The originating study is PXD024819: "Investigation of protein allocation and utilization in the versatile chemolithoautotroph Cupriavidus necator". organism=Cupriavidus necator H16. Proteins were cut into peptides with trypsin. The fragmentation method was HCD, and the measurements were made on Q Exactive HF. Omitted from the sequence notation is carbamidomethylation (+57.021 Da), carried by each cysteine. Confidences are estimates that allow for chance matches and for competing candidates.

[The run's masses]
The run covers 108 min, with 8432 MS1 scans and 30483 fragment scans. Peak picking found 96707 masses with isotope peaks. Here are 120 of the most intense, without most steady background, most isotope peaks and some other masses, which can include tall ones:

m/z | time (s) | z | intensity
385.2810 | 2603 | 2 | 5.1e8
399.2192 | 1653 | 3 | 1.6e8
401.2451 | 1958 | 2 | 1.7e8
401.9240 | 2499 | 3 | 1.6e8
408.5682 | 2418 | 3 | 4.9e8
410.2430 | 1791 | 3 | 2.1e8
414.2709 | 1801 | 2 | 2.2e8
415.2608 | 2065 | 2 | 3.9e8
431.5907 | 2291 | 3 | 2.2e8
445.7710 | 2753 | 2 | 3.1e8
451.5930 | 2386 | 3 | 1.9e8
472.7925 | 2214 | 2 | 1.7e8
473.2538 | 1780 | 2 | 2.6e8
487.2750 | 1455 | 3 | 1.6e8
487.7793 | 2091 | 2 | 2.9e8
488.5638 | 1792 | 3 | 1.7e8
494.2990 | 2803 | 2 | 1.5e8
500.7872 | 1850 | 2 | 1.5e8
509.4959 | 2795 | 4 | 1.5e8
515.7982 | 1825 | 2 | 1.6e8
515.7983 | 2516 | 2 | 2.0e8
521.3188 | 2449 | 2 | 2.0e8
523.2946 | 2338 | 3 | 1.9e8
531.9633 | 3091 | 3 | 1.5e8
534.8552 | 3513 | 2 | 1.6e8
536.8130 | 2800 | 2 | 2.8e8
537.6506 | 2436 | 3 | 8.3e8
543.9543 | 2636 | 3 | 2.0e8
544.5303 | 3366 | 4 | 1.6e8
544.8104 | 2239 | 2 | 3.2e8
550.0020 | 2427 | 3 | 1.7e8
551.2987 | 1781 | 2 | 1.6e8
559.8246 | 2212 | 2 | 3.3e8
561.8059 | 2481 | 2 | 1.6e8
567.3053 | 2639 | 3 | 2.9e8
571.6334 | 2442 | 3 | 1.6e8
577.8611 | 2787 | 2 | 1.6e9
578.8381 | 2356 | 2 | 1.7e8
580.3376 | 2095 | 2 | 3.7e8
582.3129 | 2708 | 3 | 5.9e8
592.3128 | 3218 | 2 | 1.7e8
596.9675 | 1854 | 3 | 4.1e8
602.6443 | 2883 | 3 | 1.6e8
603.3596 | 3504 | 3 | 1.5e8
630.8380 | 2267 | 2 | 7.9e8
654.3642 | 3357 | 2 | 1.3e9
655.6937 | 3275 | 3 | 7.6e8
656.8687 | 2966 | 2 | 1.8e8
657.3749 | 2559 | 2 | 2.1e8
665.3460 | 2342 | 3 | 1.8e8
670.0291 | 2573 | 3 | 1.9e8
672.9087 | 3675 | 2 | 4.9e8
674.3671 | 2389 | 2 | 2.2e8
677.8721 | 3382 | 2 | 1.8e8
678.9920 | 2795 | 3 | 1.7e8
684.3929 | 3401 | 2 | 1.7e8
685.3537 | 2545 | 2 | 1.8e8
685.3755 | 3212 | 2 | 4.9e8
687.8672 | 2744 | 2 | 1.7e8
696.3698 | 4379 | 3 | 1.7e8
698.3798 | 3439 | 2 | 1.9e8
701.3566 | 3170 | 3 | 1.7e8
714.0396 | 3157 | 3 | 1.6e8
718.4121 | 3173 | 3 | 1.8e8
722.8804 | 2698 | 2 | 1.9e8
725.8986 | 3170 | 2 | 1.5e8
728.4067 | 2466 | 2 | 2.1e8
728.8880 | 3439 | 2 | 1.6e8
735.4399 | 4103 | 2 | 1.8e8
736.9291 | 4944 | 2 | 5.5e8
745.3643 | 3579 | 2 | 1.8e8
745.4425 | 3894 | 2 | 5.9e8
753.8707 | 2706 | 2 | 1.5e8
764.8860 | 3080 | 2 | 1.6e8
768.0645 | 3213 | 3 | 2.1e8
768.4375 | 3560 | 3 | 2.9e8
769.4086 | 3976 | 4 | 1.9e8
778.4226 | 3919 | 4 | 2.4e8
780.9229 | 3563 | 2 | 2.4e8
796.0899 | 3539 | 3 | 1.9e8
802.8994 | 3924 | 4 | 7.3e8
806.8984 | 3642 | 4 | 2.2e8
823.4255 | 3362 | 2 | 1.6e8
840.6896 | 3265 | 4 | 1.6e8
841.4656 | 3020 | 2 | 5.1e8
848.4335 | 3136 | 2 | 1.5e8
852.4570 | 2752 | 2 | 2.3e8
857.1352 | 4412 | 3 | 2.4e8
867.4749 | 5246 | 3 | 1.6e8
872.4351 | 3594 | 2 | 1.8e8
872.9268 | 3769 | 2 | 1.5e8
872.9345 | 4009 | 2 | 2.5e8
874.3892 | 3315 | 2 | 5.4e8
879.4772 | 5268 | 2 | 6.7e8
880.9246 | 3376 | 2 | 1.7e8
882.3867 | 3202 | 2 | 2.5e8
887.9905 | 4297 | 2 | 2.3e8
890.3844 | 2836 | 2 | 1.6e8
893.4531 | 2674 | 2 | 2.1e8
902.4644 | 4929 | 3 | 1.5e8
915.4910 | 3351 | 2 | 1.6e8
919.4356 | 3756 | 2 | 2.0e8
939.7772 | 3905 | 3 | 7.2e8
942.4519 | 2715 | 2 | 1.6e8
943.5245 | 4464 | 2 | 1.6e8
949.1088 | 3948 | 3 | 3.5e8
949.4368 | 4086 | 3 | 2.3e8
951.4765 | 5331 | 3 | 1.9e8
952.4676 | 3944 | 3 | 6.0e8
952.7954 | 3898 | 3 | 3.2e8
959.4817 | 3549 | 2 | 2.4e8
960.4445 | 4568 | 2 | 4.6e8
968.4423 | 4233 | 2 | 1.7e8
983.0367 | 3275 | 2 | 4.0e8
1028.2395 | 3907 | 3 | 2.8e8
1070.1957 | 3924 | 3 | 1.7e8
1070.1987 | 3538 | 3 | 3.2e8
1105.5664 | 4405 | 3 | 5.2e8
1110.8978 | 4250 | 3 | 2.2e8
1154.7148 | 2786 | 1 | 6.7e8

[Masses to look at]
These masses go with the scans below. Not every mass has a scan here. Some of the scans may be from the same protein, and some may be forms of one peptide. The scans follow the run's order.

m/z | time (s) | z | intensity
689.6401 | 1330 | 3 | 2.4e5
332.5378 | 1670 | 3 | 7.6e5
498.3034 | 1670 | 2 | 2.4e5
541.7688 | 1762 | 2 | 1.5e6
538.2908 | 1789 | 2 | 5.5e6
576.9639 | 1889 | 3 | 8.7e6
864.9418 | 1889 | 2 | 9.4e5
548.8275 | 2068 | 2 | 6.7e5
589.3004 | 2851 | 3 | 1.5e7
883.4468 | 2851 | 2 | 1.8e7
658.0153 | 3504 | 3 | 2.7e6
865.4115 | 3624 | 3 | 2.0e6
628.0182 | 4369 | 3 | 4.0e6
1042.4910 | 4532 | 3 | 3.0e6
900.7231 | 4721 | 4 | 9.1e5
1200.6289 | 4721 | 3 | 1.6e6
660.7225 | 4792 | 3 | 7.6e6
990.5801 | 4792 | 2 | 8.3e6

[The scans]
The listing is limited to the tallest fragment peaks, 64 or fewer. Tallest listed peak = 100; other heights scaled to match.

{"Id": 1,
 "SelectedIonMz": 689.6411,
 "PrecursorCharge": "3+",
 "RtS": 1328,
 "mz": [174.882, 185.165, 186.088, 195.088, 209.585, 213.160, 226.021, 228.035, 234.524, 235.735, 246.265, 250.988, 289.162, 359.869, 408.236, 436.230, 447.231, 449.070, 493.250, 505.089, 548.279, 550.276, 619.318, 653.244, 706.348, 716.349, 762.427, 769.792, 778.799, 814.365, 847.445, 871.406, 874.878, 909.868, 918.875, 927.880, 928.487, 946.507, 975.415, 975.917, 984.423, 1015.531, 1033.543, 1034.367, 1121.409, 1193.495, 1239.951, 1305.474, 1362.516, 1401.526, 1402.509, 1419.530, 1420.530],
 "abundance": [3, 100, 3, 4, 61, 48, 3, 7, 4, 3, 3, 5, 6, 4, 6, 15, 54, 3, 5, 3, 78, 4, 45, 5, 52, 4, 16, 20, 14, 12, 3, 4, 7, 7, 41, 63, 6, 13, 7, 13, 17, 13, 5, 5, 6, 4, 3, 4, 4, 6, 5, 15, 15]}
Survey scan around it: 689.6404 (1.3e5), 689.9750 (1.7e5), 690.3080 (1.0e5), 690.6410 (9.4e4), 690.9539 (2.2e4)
Assignments: none made
Assignment: not identified

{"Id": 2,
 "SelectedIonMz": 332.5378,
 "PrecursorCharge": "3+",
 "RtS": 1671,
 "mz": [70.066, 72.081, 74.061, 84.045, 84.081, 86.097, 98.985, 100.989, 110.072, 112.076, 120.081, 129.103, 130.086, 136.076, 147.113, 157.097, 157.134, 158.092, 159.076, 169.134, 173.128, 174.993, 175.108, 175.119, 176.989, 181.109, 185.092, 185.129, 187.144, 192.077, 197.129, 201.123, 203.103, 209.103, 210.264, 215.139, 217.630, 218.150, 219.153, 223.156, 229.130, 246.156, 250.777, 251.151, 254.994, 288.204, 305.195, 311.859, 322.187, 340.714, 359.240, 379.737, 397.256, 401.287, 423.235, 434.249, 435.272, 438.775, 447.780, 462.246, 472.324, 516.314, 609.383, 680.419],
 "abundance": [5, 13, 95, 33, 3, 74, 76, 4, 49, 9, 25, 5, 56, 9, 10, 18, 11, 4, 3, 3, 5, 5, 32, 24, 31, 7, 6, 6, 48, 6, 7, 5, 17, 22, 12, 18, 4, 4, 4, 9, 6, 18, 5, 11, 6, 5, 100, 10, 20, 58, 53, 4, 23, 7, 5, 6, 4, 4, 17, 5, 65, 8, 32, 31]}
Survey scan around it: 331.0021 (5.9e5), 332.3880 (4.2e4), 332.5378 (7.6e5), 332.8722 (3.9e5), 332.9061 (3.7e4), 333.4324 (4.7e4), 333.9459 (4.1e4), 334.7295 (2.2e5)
Assignments: 175.119 -> y1; 246.156 -> y2; 359.240 -> y3; 472.324 -> y4; 609.383 -> y5; 305.195 -> y5++; 680.419 -> y6; 340.714 -> y6++; 397.256 -> y7++; 447.780 -> y8++; 203.103 -> b2; 158.092 -> y1-NH3; 229.130 -> y2-NH3; 438.775 -> y8-H2O++; 185.092 -> b2-H2O; 74.061 -> a1; 175.108 -> a2; 157.134 -> int LA-CO; 181.109 -> int AH-CO; 185.129 -> int LA; 187.144 -> int TL-CO; 197.129 -> int TL-H2O; 209.103 -> int AH; 215.139 -> int TL; 223.156 -> int HI-CO; 251.151 -> int HI; 322.187 -> int LAH; 423.235 -> int TLAH; 435.272 -> int LAHI; 86.097 -> immonium L/I; 110.072 -> immonium H
Assignment: TTLAHIIAR (0.99)
From: Holliday junction branch migration complex subunit RuvB (ruvB, Q0KEC4)

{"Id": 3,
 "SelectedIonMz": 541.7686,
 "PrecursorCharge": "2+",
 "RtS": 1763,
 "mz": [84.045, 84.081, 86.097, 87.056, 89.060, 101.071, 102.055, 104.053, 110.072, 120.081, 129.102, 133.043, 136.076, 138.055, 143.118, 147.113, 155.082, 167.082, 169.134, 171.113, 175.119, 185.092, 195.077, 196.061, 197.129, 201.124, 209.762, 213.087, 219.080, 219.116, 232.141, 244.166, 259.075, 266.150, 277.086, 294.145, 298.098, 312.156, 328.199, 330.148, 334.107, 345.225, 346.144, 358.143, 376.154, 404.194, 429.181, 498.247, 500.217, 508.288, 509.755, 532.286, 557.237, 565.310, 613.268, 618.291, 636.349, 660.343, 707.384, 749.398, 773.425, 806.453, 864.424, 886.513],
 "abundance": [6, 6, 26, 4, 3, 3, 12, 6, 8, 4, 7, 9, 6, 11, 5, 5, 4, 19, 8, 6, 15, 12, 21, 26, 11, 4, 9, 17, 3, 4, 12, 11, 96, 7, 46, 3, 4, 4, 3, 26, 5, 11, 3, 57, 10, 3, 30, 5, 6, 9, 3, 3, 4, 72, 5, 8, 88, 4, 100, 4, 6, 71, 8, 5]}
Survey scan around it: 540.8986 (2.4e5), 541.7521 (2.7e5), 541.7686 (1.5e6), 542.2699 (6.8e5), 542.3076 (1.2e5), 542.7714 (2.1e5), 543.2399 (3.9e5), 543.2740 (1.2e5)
Assignments: 175.119 -> y1; 232.141 -> y2; 345.225 -> y3; 508.288 -> y4; 565.310 -> y5; 636.349 -> y6; 707.384 -> y7; 806.453 -> y8; 277.086 -> b2; 376.154 -> b3; 328.199 -> y3-NH3; 213.087 -> b2-CH4SO; 259.075 -> b2-H2O; 312.156 -> b3-CH4SO; 358.143 -> b3-H2O; 429.181 -> b4-H2O; 500.217 -> b5-H2O; 557.237 -> b6-H2O; 102.055 -> a1; 143.118 -> int VA-CO; 171.113 -> int VA; 84.045 -> immonium E-H2O; 86.097 -> immonium L/I; 104.053 -> immonium M; 136.076 -> immonium Y
Assignment: EM[Oxidation]VAAGYLGR (0.99)
From: 3-Hydroxyacyl-CoA dehydrogenase (paaH1, Q0KEY8)

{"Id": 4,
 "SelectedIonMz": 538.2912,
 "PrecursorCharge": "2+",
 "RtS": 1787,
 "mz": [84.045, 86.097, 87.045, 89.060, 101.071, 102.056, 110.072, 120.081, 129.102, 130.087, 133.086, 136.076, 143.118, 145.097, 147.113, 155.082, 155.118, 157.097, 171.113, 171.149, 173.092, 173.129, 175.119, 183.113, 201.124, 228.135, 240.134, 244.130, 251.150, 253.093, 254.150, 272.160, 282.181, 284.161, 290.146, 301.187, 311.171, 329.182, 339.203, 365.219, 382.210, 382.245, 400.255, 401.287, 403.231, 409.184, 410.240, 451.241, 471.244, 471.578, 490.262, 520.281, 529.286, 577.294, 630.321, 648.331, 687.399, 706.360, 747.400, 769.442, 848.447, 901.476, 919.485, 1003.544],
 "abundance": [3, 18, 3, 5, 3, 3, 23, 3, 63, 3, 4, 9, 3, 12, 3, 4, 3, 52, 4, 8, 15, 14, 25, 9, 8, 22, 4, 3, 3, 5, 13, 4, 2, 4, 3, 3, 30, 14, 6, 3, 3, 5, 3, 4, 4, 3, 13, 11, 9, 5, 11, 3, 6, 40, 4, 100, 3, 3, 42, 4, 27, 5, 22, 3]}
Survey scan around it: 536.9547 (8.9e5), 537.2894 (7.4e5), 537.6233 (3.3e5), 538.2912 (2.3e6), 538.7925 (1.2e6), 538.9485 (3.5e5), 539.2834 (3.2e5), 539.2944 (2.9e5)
Assignments: 175.119 -> y1; 290.146 -> y2; 403.231 -> y3; 490.262 -> y4; 577.294 -> y5; 648.331 -> y6; 747.400 -> y7; 848.447 -> y8; 919.485 -> y9; 157.097 -> b2; 228.135 -> b3; 329.182 -> b4; 630.321 -> y6-H2O; 451.241 -> y9-H2O++; 311.171 -> b4-H2O; 410.240 -> b5-H2O; 129.102 -> a2; 301.187 -> a4; 529.286 -> precursor-H2O++; 143.118 -> int VA-CO; 145.097 -> int AT-CO; 155.082 -> int AT-H2O; 171.113 -> int VA; 173.092 -> int AT; 173.129 -> int TV-CO; 183.113 -> int TV-H2O; 201.124 -> int TV; 254.150 -> int VAT-H2O; 272.160 -> int VAT; 86.097 -> immonium L/I
Assignment: GVATVASSLDR (0.99)
From: 3-Hydroxyacyl-CoA dehydrogenase (paaH1, Q0KEY8)

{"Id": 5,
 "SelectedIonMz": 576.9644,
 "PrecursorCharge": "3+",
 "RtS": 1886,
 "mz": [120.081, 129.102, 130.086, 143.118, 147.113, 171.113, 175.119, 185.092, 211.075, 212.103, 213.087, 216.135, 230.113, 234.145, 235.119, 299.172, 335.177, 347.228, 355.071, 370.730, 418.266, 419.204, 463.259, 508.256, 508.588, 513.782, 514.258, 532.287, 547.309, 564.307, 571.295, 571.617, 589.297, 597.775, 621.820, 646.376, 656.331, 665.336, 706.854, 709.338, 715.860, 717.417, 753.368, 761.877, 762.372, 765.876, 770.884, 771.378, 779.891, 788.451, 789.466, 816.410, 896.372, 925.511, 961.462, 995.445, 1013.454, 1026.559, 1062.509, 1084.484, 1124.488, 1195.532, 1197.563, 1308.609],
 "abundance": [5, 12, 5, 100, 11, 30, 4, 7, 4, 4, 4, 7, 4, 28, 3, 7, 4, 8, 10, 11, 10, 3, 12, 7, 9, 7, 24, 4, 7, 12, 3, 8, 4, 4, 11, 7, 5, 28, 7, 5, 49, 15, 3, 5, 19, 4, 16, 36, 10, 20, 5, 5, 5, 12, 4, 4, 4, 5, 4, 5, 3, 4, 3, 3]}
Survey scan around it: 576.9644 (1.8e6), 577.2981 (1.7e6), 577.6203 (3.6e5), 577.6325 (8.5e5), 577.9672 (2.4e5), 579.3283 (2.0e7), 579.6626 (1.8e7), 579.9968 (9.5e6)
Assignments: 147.113 -> y1; 234.145 -> y2; 347.228 -> y3; 418.266 -> y4; 547.309 -> y5; 646.376 -> y6; 717.417 -> y7; 788.451 -> y8; 925.511 -> y9; 463.259 -> y9++; 1026.559 -> y10; 513.782 -> y10++; 564.307 -> y11++; 621.820 -> y12++; 665.336 -> y13++; 715.860 -> y14++; 779.891 -> y15++; 171.113 -> b2; 299.172 -> b3; 129.102 -> y1-H2O; 130.086 -> y1-NH3; 216.135 -> y2-H2O; 656.331 -> y13-H2O++; 706.854 -> y14-H2O++; 770.884 -> y15-H2O++; 771.378 -> y15-NH3++; 995.445 -> b10-NH3; 143.118 -> a2; 212.103 -> int QT-H2O; 230.113 -> int QT
Assignment: GLQTSDTTHAAVEALSK (0.99)
From: 3-Hydroxyacyl-CoA dehydrogenase (paaH1, Q0KEY8)

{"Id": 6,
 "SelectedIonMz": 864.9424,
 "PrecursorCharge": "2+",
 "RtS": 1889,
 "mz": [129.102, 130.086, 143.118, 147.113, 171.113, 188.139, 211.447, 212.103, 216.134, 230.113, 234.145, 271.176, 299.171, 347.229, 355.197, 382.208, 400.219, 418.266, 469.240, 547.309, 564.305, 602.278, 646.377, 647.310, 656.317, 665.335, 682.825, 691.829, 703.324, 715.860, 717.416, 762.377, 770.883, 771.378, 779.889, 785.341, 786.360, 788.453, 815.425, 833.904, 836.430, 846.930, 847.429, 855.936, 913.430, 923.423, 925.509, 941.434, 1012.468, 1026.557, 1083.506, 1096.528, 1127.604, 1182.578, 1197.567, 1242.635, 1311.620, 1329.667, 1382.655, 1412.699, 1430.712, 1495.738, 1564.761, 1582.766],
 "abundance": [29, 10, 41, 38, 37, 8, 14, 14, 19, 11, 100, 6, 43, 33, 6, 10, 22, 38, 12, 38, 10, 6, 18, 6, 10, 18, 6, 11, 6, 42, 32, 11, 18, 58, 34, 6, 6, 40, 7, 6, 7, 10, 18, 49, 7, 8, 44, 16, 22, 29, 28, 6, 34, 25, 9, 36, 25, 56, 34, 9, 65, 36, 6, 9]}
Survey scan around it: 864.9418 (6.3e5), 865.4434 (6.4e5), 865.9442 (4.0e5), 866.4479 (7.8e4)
Same neutral mass as scan 5, at another charge and at about the same time. Shared peaks include that scan's y7, y8, y9, y10, y11++, y13++, y14++ and y15++.
Assignments: 147.113 -> y1; 234.145 -> y2; 347.229 -> y3; 418.266 -> y4; 547.309 -> y5; 646.377 -> y6; 717.416 -> y7; 788.453 -> y8; 925.509 -> y9; 1026.557 -> y10; 1127.604 -> y11; 564.305 -> y11++; 1242.635 -> y12; 1329.667 -> y13; 665.335 -> y13++; 1430.712 -> y14; 715.860 -> y14++; 779.889 -> y15++; 836.430 -> y16++; 171.113 -> b2; 299.171 -> b3; 400.219 -> b4; 602.278 -> b6; 703.324 -> b7; 941.434 -> b9; 1012.468 -> b10; 1083.506 -> b11; 1182.578 -> b12; 1311.620 -> b13; 656.317 -> b13++; 1382.655 -> b14; 691.829 -> b14++; 1495.738 -> b15; 1582.766 -> b16; 129.102 -> y1-H2O; 130.086 -> y1-NH3; 216.134 -> y2-H2O; 1412.699 -> y14-H2O; 770.883 -> y15-H2O++; 771.378 -> y15-NH3++; 382.208 -> b4-H2O; 469.240 -> b5-H2O; 786.360 -> b8-H2O; 923.423 -> b9-H2O; 647.310 -> b13-H2O++; 682.825 -> b14-H2O++; 1564.761 -> b16-H2O; 143.118 -> a2; 271.176 -> a3; 855.936 -> precursor-H2O++; 212.103 -> int QT-H2O; 230.113 -> int QT
Assignment: GLQTSDTTHAAVEALSK (0.99)
From: 3-Hydroxyacyl-CoA dehydrogenase (paaH1, Q0KEY8)

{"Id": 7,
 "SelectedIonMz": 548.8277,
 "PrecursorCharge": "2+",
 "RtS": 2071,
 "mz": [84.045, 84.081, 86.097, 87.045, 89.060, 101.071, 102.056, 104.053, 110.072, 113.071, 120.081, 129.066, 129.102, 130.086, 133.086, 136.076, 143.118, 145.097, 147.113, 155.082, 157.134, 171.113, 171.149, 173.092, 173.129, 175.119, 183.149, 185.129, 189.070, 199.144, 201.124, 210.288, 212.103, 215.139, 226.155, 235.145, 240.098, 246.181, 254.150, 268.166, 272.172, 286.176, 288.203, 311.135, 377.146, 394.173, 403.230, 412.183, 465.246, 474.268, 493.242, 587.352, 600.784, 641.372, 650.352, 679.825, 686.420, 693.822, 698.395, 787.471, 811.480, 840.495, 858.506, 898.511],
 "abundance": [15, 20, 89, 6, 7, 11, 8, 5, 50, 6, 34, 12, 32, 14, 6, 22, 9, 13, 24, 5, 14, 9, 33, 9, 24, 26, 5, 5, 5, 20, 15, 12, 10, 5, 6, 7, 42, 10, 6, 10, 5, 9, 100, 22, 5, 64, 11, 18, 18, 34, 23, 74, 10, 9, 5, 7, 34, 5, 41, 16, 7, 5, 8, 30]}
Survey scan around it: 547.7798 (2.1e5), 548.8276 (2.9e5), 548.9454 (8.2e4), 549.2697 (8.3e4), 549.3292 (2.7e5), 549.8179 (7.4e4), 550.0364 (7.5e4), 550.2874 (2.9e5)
Assignments: 175.119 -> y1; 272.172 -> y2; 641.372 -> y7; 698.395 -> y8; 811.480 -> y9; 898.511 -> y10; 199.144 -> b2; 286.176 -> b3; 268.166 -> b3-H2O; 171.149 -> a2; 86.097 -> immonium L/I
Assignment: VVSLGGGGVVPR (0.99)
From: Lipopolysaccharide heptosyltransferase 1 (rfaF2, Q0KD70)

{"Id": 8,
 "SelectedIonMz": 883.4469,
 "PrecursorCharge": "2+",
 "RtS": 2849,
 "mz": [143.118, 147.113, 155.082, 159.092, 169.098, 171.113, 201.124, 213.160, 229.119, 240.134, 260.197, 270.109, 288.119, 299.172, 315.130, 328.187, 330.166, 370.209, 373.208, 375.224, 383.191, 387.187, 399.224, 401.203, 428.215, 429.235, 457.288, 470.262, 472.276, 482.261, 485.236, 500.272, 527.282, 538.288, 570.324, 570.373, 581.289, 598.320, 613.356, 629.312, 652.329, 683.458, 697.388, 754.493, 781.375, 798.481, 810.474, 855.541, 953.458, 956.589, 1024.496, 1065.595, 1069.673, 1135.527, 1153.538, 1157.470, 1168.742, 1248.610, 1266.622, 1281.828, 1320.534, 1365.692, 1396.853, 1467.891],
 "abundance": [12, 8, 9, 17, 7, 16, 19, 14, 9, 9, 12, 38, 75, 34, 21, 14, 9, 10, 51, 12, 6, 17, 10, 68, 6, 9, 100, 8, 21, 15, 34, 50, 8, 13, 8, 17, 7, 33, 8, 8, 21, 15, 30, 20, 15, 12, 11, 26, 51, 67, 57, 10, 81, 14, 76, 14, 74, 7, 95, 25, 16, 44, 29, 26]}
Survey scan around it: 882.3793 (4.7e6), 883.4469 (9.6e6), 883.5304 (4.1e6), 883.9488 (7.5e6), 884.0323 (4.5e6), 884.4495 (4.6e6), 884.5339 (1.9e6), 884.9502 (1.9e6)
Assignments: 147.113 -> y1; 260.197 -> y2; 375.224 -> y3; 538.288 -> y4; 652.329 -> y5; 781.375 -> y6; 953.458 -> y8; 1024.496 -> y9; 1153.538 -> y10; 1266.622 -> y11; 1365.692 -> y12; 288.119 -> b3; 401.203 -> b4; 500.272 -> b5; 613.356 -> b6; 1135.527 -> y10-H2O; 1248.610 -> y11-H2O; 155.082 -> b2-H2O; 270.109 -> b3-H2O; 383.191 -> b4-H2O; 482.261 -> b5-H2O; 373.208 -> a4; 472.276 -> a5; 201.124 -> int DI-CO; 213.160 -> int IV; 229.119 -> int DI; 328.187 -> int DIV; 330.166 -> int TDI; 429.235 -> int TDIV
Assignment: ATDIVIEAATENYDLK (0.99)
From: 3-Hydroxyacyl-CoA dehydrogenase (paaH1, Q0KEY8)

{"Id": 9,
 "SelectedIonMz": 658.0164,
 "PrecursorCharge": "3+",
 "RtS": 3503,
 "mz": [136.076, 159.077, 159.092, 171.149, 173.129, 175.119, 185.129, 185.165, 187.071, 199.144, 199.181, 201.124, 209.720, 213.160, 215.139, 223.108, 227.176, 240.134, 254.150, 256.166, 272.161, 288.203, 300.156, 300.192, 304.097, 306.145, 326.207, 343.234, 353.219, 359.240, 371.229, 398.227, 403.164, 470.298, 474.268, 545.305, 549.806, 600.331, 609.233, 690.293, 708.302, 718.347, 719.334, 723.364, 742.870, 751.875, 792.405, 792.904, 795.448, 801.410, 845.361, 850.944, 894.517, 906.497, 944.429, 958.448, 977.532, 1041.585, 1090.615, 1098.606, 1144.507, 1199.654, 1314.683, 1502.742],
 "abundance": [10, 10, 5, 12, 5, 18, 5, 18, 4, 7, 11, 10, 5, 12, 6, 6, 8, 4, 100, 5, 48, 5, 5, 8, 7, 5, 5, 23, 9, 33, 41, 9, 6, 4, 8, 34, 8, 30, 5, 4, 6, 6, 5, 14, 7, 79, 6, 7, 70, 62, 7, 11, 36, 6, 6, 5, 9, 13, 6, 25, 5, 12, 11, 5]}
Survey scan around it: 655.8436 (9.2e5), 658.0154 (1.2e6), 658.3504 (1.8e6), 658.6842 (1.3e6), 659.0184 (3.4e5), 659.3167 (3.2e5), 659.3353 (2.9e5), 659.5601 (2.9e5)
Assignments: 175.119 -> y1; 288.203 -> y2; 359.240 -> y3; 474.268 -> y4; 545.305 -> y5; 795.448 -> y7; 398.227 -> y7++; 894.517 -> y8; 1041.585 -> y9; 1098.606 -> y10; 549.806 -> y10++; 1199.654 -> y11; 600.331 -> y11++; 1314.683 -> y12; 723.364 -> y13++; 1502.742 -> y14; 751.875 -> y14++; 801.410 -> y15++; 850.944 -> y16++; 159.077 -> b2; 272.161 -> b3; 371.229 -> b4; 470.298 -> b5; 742.870 -> y14-H2O++; 792.405 -> y15-H2O++; 792.904 -> y15-NH3++; 254.150 -> b3-H2O; 353.219 -> b4-H2O; 343.234 -> a4; 171.149 -> int VV-CO; 173.129 -> int SL-CO; 185.129 -> int IA; 185.165 -> int LV-CO; 187.071 -> int AD; 199.144 -> int VV; 201.124 -> int SL; 213.160 -> int LV; 256.166 -> int VVG; 300.156 -> int IAD; 300.192 -> int SLV; 304.097 -> int GMD; 306.145 -> int TGF; 403.164 -> int VGMD
Assignment: ASLVVGMDTGFVHIADALR (0.99)
From: Lipopolysaccharide heptosyltransferase 1 (rfaF2, Q0KD70)

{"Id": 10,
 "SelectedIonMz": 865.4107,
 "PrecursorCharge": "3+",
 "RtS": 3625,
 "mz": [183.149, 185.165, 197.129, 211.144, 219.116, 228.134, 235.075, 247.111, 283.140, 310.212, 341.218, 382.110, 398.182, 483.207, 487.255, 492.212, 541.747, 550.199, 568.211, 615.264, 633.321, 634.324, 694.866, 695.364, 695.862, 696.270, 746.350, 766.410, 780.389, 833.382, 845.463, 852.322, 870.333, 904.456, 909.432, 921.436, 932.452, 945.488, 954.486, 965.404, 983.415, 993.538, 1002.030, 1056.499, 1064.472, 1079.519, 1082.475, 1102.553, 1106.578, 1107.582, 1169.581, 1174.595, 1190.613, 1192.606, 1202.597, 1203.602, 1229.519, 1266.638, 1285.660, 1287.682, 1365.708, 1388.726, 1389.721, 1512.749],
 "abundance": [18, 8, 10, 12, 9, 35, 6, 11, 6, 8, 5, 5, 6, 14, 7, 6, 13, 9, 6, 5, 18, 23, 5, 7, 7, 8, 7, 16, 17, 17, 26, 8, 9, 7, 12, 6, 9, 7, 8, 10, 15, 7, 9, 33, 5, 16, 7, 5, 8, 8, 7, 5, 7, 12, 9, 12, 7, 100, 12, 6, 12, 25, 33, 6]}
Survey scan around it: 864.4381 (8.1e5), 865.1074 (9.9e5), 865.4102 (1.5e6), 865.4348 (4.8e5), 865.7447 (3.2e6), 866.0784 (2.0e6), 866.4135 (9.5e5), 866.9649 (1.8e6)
Assignments: none made
Assignment: unknown

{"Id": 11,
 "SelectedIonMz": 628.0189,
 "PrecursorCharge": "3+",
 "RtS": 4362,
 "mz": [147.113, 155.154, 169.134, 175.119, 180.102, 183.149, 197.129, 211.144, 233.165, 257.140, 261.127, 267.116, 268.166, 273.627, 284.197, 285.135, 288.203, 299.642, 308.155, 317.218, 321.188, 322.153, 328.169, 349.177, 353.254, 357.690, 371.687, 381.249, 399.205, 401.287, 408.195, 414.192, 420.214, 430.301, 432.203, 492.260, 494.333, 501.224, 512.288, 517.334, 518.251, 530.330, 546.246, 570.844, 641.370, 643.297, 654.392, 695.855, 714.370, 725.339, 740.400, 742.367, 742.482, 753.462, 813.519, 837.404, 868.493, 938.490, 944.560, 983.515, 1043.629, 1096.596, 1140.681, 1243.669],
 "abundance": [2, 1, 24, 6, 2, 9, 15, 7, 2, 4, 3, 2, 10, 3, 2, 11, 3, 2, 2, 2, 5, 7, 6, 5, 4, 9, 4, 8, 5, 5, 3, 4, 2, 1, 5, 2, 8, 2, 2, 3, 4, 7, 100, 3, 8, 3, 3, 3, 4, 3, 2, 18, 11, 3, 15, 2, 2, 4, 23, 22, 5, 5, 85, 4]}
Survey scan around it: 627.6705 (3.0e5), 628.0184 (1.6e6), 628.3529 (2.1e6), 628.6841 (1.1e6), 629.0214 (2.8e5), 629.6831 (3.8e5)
Assignments: 175.119 -> y1; 288.203 -> y2; 401.287 -> y3; 530.330 -> y4; 742.482 -> y6; 813.519 -> y7; 944.560 -> y8; 1043.629 -> y9; 1140.681 -> y10; 570.844 -> y10++; 285.135 -> b2; 432.203 -> b3; 546.246 -> b4; 273.627 -> b4++; 643.297 -> b5; 322.153 -> b5++; 742.367 -> b6; 371.687 -> b6++; 420.214 -> b7++; 938.490 -> b8; 414.192 -> b3-H2O; 725.339 -> b6-NH3; 257.140 -> a2; 518.251 -> a4; 714.370 -> a6; 169.134 -> int PV-CO; 197.129 -> int PV; 284.197 -> int ALV; 328.169 -> int PVM; 399.205 -> int PVMA; 512.288 -> int PVMAL
Assignment: HFFNPVPVMALVELIR (0.99)
From: 3-Hydroxyacyl-CoA dehydrogenase (paaH1, Q0KEY8)

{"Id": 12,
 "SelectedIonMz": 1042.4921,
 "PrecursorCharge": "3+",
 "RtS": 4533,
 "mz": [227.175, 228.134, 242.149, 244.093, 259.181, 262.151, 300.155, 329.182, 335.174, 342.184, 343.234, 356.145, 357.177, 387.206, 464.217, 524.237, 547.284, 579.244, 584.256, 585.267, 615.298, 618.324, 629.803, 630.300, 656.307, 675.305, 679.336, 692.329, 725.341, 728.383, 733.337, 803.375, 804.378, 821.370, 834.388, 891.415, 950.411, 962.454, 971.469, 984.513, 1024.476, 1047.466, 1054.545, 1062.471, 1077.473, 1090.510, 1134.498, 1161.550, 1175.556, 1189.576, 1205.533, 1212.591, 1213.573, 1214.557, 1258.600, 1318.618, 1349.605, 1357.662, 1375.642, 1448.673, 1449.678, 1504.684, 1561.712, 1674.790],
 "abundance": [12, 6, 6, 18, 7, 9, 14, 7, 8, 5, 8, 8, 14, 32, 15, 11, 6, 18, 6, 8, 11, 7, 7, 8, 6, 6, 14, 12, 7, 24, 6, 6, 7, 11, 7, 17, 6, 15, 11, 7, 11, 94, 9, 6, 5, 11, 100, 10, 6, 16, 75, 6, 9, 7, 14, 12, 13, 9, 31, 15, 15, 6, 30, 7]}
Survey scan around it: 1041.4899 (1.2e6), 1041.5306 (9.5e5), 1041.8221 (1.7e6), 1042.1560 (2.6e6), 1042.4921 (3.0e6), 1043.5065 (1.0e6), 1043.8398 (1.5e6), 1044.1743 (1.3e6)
Assignments: 335.174 -> y3; 464.217 -> y4; 579.244 -> y5; 692.329 -> y6; 821.370 -> y7; 950.411 -> y8; 1047.466 -> y9; 524.237 -> y9++; 1134.498 -> y10; 1205.533 -> y11; 1318.618 -> y12; 1375.642 -> y13; 1504.684 -> y14; 1561.712 -> y15; 1674.790 -> y16; 227.175 -> b2; 387.206 -> b3; 615.298 -> b5; 728.383 -> b6; 971.469 -> b8; 1189.576 -> b10; 1349.605 -> b11; 1448.673 -> b12; 675.305 -> y6-NH3; 228.134 -> int IN; 242.149 -> int GLA; 244.093 -> int NE; 300.155 -> int LGE; 329.182 -> int GLAS; 342.184 -> int PMI; 356.145 -> int PEE; 357.177 -> int INE; 584.256 -> int PEEID; 585.267 -> int PMINE; 656.307 -> int PMINEA; 1449.678 -> b12 iso1
Assignment: ILCPMINEAFCVLGEGLASPEEIDEGMK as its M+3 isotope (0.99)
From: 3-Hydroxyacyl-CoA dehydrogenase (paaH1, Q0KEY8)

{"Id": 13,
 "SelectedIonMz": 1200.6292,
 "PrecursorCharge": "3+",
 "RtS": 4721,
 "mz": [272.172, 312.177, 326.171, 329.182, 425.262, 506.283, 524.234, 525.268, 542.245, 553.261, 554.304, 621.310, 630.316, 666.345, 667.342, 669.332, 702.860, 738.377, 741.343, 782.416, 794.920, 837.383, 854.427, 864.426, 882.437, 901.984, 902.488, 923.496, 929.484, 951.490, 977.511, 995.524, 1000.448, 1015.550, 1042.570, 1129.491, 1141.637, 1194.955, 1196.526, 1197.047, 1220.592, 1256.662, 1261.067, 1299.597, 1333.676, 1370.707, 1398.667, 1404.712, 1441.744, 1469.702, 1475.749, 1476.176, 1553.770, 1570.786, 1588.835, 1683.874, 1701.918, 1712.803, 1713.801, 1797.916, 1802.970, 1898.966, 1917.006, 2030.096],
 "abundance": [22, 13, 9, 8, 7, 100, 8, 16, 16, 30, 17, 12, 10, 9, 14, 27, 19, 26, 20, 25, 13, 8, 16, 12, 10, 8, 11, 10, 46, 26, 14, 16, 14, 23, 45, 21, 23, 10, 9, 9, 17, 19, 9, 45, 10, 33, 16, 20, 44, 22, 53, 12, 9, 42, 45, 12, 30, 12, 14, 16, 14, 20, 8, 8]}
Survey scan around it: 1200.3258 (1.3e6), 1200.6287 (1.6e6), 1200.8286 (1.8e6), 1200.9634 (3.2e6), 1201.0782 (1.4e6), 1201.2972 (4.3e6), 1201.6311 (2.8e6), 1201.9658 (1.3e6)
Assignments: 312.177 -> y2; 425.262 -> y3; 554.304 -> y4; 669.332 -> y5; 782.416 -> y6; 929.484 -> y7; 1042.570 -> y8; 1141.637 -> y9; 1256.662 -> y10; 1370.707 -> y11; 1441.744 -> y12; 1570.786 -> y13; 1683.874 -> y14; 1797.916 -> y15; 1898.966 -> y16; 553.261 -> b6; 666.345 -> b7; 951.490 -> b9; 1220.592 -> b12; 1333.676 -> b13; 667.342 -> b13++; 1404.712 -> b14; 702.860 -> b14++; 1475.749 -> b15; 738.377 -> b15++; 1588.835 -> b16; 794.920 -> b16++; 1701.918 -> b17; 1802.970 -> b18; 901.984 -> b18++; 1917.006 -> b19; 2030.096 -> b20; 1015.550 -> b20++; 1553.770 -> y13-NH3; 525.268 -> a6; 923.496 -> a9; 1194.955 -> precursor-NH3+++; 329.182 -> int LTN; 902.488 -> b18++ iso1
Assignment: [Gln->pyro-Glu]-QTSGPVLERPGDLAALLTNLEANDVLFIDEIHR (0.99)
From: Holliday junction branch migration complex subunit RuvB (ruvB, Q0KEC4)

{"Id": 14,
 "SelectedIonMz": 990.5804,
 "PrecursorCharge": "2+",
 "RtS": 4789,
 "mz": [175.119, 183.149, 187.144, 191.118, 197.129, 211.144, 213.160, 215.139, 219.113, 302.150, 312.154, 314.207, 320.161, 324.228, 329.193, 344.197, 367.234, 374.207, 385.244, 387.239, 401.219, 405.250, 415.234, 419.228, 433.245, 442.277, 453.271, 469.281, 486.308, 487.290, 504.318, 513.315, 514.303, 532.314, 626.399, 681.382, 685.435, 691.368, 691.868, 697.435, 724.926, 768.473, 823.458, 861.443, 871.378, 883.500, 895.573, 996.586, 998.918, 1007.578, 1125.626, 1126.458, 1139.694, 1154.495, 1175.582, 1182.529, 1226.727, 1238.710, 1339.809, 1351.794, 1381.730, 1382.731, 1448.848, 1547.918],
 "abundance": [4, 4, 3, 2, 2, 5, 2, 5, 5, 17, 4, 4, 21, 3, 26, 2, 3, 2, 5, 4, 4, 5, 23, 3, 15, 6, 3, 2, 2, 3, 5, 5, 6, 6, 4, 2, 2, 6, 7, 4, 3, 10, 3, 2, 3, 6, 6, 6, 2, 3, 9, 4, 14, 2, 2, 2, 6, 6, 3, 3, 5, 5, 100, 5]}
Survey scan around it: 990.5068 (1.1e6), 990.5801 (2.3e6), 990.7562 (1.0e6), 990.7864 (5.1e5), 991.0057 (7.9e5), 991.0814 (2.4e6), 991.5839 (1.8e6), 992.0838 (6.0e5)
Assignments: 175.119 -> y1; 329.193 -> y3; 442.277 -> y4; 513.315 -> y5; 626.399 -> y6; 697.435 -> y7; 768.473 -> y8; 883.500 -> y9; 996.586 -> y10; 1125.626 -> y11; 1238.710 -> y12; 1351.794 -> y13; 1448.848 -> y14; 724.926 -> y14++; 1547.918 -> y15; 219.113 -> b2; 320.161 -> b3; 433.245 -> b4; 532.314 -> b5; 302.150 -> b3-H2O; 415.234 -> b4-H2O; 514.303 -> b5-H2O; 191.118 -> a2; 405.250 -> a4; 504.318 -> a5; 183.149 -> int PL-CO; 187.144 -> int TL-CO; 197.129 -> int VP; 211.144 -> int PL; 213.160 -> int LV; 215.139 -> int TL; 314.207 -> int TLV; 324.228 -> int PLL; 453.271 -> int PLLE; 681.382 -> int PLLELD
Assignment: AFTLVPLLELDAALAIPGR (0.99)
From: 2-amino-4-hydroxy-6-hydroxymethyldihydropteridine pyrophosphokinase (folK, Q0K764)

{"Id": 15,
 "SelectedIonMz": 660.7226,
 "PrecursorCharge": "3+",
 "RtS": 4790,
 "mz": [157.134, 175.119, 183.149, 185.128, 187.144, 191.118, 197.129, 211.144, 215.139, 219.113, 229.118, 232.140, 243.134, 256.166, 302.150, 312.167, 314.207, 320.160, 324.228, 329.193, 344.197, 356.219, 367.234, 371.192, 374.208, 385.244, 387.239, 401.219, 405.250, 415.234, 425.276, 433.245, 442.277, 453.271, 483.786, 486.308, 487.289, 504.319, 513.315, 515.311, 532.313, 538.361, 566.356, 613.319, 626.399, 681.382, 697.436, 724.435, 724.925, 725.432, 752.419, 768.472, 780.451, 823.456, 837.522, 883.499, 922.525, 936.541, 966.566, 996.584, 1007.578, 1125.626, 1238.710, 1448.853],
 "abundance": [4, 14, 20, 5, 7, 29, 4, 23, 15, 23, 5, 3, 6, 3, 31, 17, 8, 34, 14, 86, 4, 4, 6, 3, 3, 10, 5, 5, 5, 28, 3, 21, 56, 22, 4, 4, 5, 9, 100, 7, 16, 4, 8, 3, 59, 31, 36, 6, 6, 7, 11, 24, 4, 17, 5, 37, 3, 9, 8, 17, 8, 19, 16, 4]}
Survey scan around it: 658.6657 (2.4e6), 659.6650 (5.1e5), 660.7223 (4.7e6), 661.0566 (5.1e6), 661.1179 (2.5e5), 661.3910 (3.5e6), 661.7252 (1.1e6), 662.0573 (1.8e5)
The same neutral mass as scan 14, in a different charge state and at about the same time. Shared peaks include scan 14's y7, y8, y9, y10, y11, y12, y14 and y14++.
Assignments: 175.119 -> y1; 232.140 -> y2; 329.193 -> y3; 442.277 -> y4; 513.315 -> y5; 626.399 -> y6; 697.436 -> y7; 768.472 -> y8; 883.499 -> y9; 996.584 -> y10; 1125.626 -> y11; 1238.710 -> y12; 1448.853 -> y14; 724.925 -> y14++; 219.113 -> b2; 320.160 -> b3; 433.245 -> b4; 532.313 -> b5; 312.167 -> y3-NH3; 302.150 -> b3-H2O; 415.234 -> b4-H2O; 724.435 -> b7-H2O; 837.522 -> b8-H2O; 966.566 -> b9-H2O; 191.118 -> a2; 405.250 -> a4; 504.319 -> a5; 157.134 -> int AL-CO; 183.149 -> int PL-CO; 185.128 -> int AL; 187.144 -> int TL-CO; 197.129 -> int VP; 211.144 -> int PL; 215.139 -> int TL; 229.118 -> int LD; 243.134 -> int LE; 256.166 -> int AAL; 314.207 -> int TLV; 324.228 -> int PLL; 356.219 -> int LLE; 371.192 -> int LDAA; 453.271 -> int PLLE; 566.356 -> int PLLEL; 681.382 -> int PLLELD; 725.432 -> y14++ iso1
Assignment: AFTLVPLLELDAALAIPGR (0.99)
From: 2-amino-4-hydroxy-6-hydroxymethyldihydropteridine pyrophosphokinase (folK, Q0K764)

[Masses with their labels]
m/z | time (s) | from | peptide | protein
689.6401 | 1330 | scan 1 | unknown | -
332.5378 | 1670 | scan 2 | TTLAHIIAR | ruvB
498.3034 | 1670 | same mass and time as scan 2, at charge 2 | TTLAHIIAR | ruvB
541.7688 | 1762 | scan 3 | EM[Oxidation]VAAGYLGR | paaH1
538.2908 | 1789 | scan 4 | GVATVASSLDR | paaH1
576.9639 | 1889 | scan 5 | GLQTSDTTHAAVEALSK | paaH1
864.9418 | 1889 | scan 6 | GLQTSDTTHAAVEALSK | paaH1
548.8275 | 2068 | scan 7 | VVSLGGGGVVPR | rfaF2
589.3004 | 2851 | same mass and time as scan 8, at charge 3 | ATDIVIEAATENYDLK | paaH1
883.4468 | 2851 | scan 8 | ATDIVIEAATENYDLK | paaH1
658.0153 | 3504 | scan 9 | ASLVVGMDTGFVHIADALR | rfaF2
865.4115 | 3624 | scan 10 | unknown | -
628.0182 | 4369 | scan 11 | HFFNPVPVMALVELIR | paaH1
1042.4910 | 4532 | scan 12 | ILCPMINEAFCVLGEGLASPEEIDEGMK as its M+3 isotope | paaH1
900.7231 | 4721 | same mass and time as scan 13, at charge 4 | [Gln->pyro-Glu]-QTSGPVLERPGDLAALLTNLEANDVLFIDEIHR | ruvB
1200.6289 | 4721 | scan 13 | [Gln->pyro-Glu]-QTSGPVLERPGDLAALLTNLEANDVLFIDEIHR | ruvB
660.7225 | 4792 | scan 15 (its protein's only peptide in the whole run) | AFTLVPLLELDAALAIPGR | folK (rests on one peptide)
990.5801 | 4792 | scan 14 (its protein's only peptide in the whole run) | AFTLVPLLELDAALAIPGR | folK (rests on one peptide)

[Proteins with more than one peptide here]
- Scans 2 and 13: 2 peptides of Holliday junction branch migration complex subunit RuvB (ruvB, Q0KEC4). These scans cover residues 76-84 and 92-124 of its 352 residues.
- Scans 3, 4, 5, 6, 8, 11 and 12: 6 peptides of 3-Hydroxyacyl-CoA dehydrogenase (paaH1, Q0KEY8). These scans cover residues 42-52, 82-97, 140-172, 192-219 and 264-273 of its 284 residues.
- Scans 7 and 9: 2 peptides of Lipopolysaccharide heptosyltransferase 1 (rfaF2, Q0KD70). These scans cover residues 254-272 and 295-306 of its 328 residues.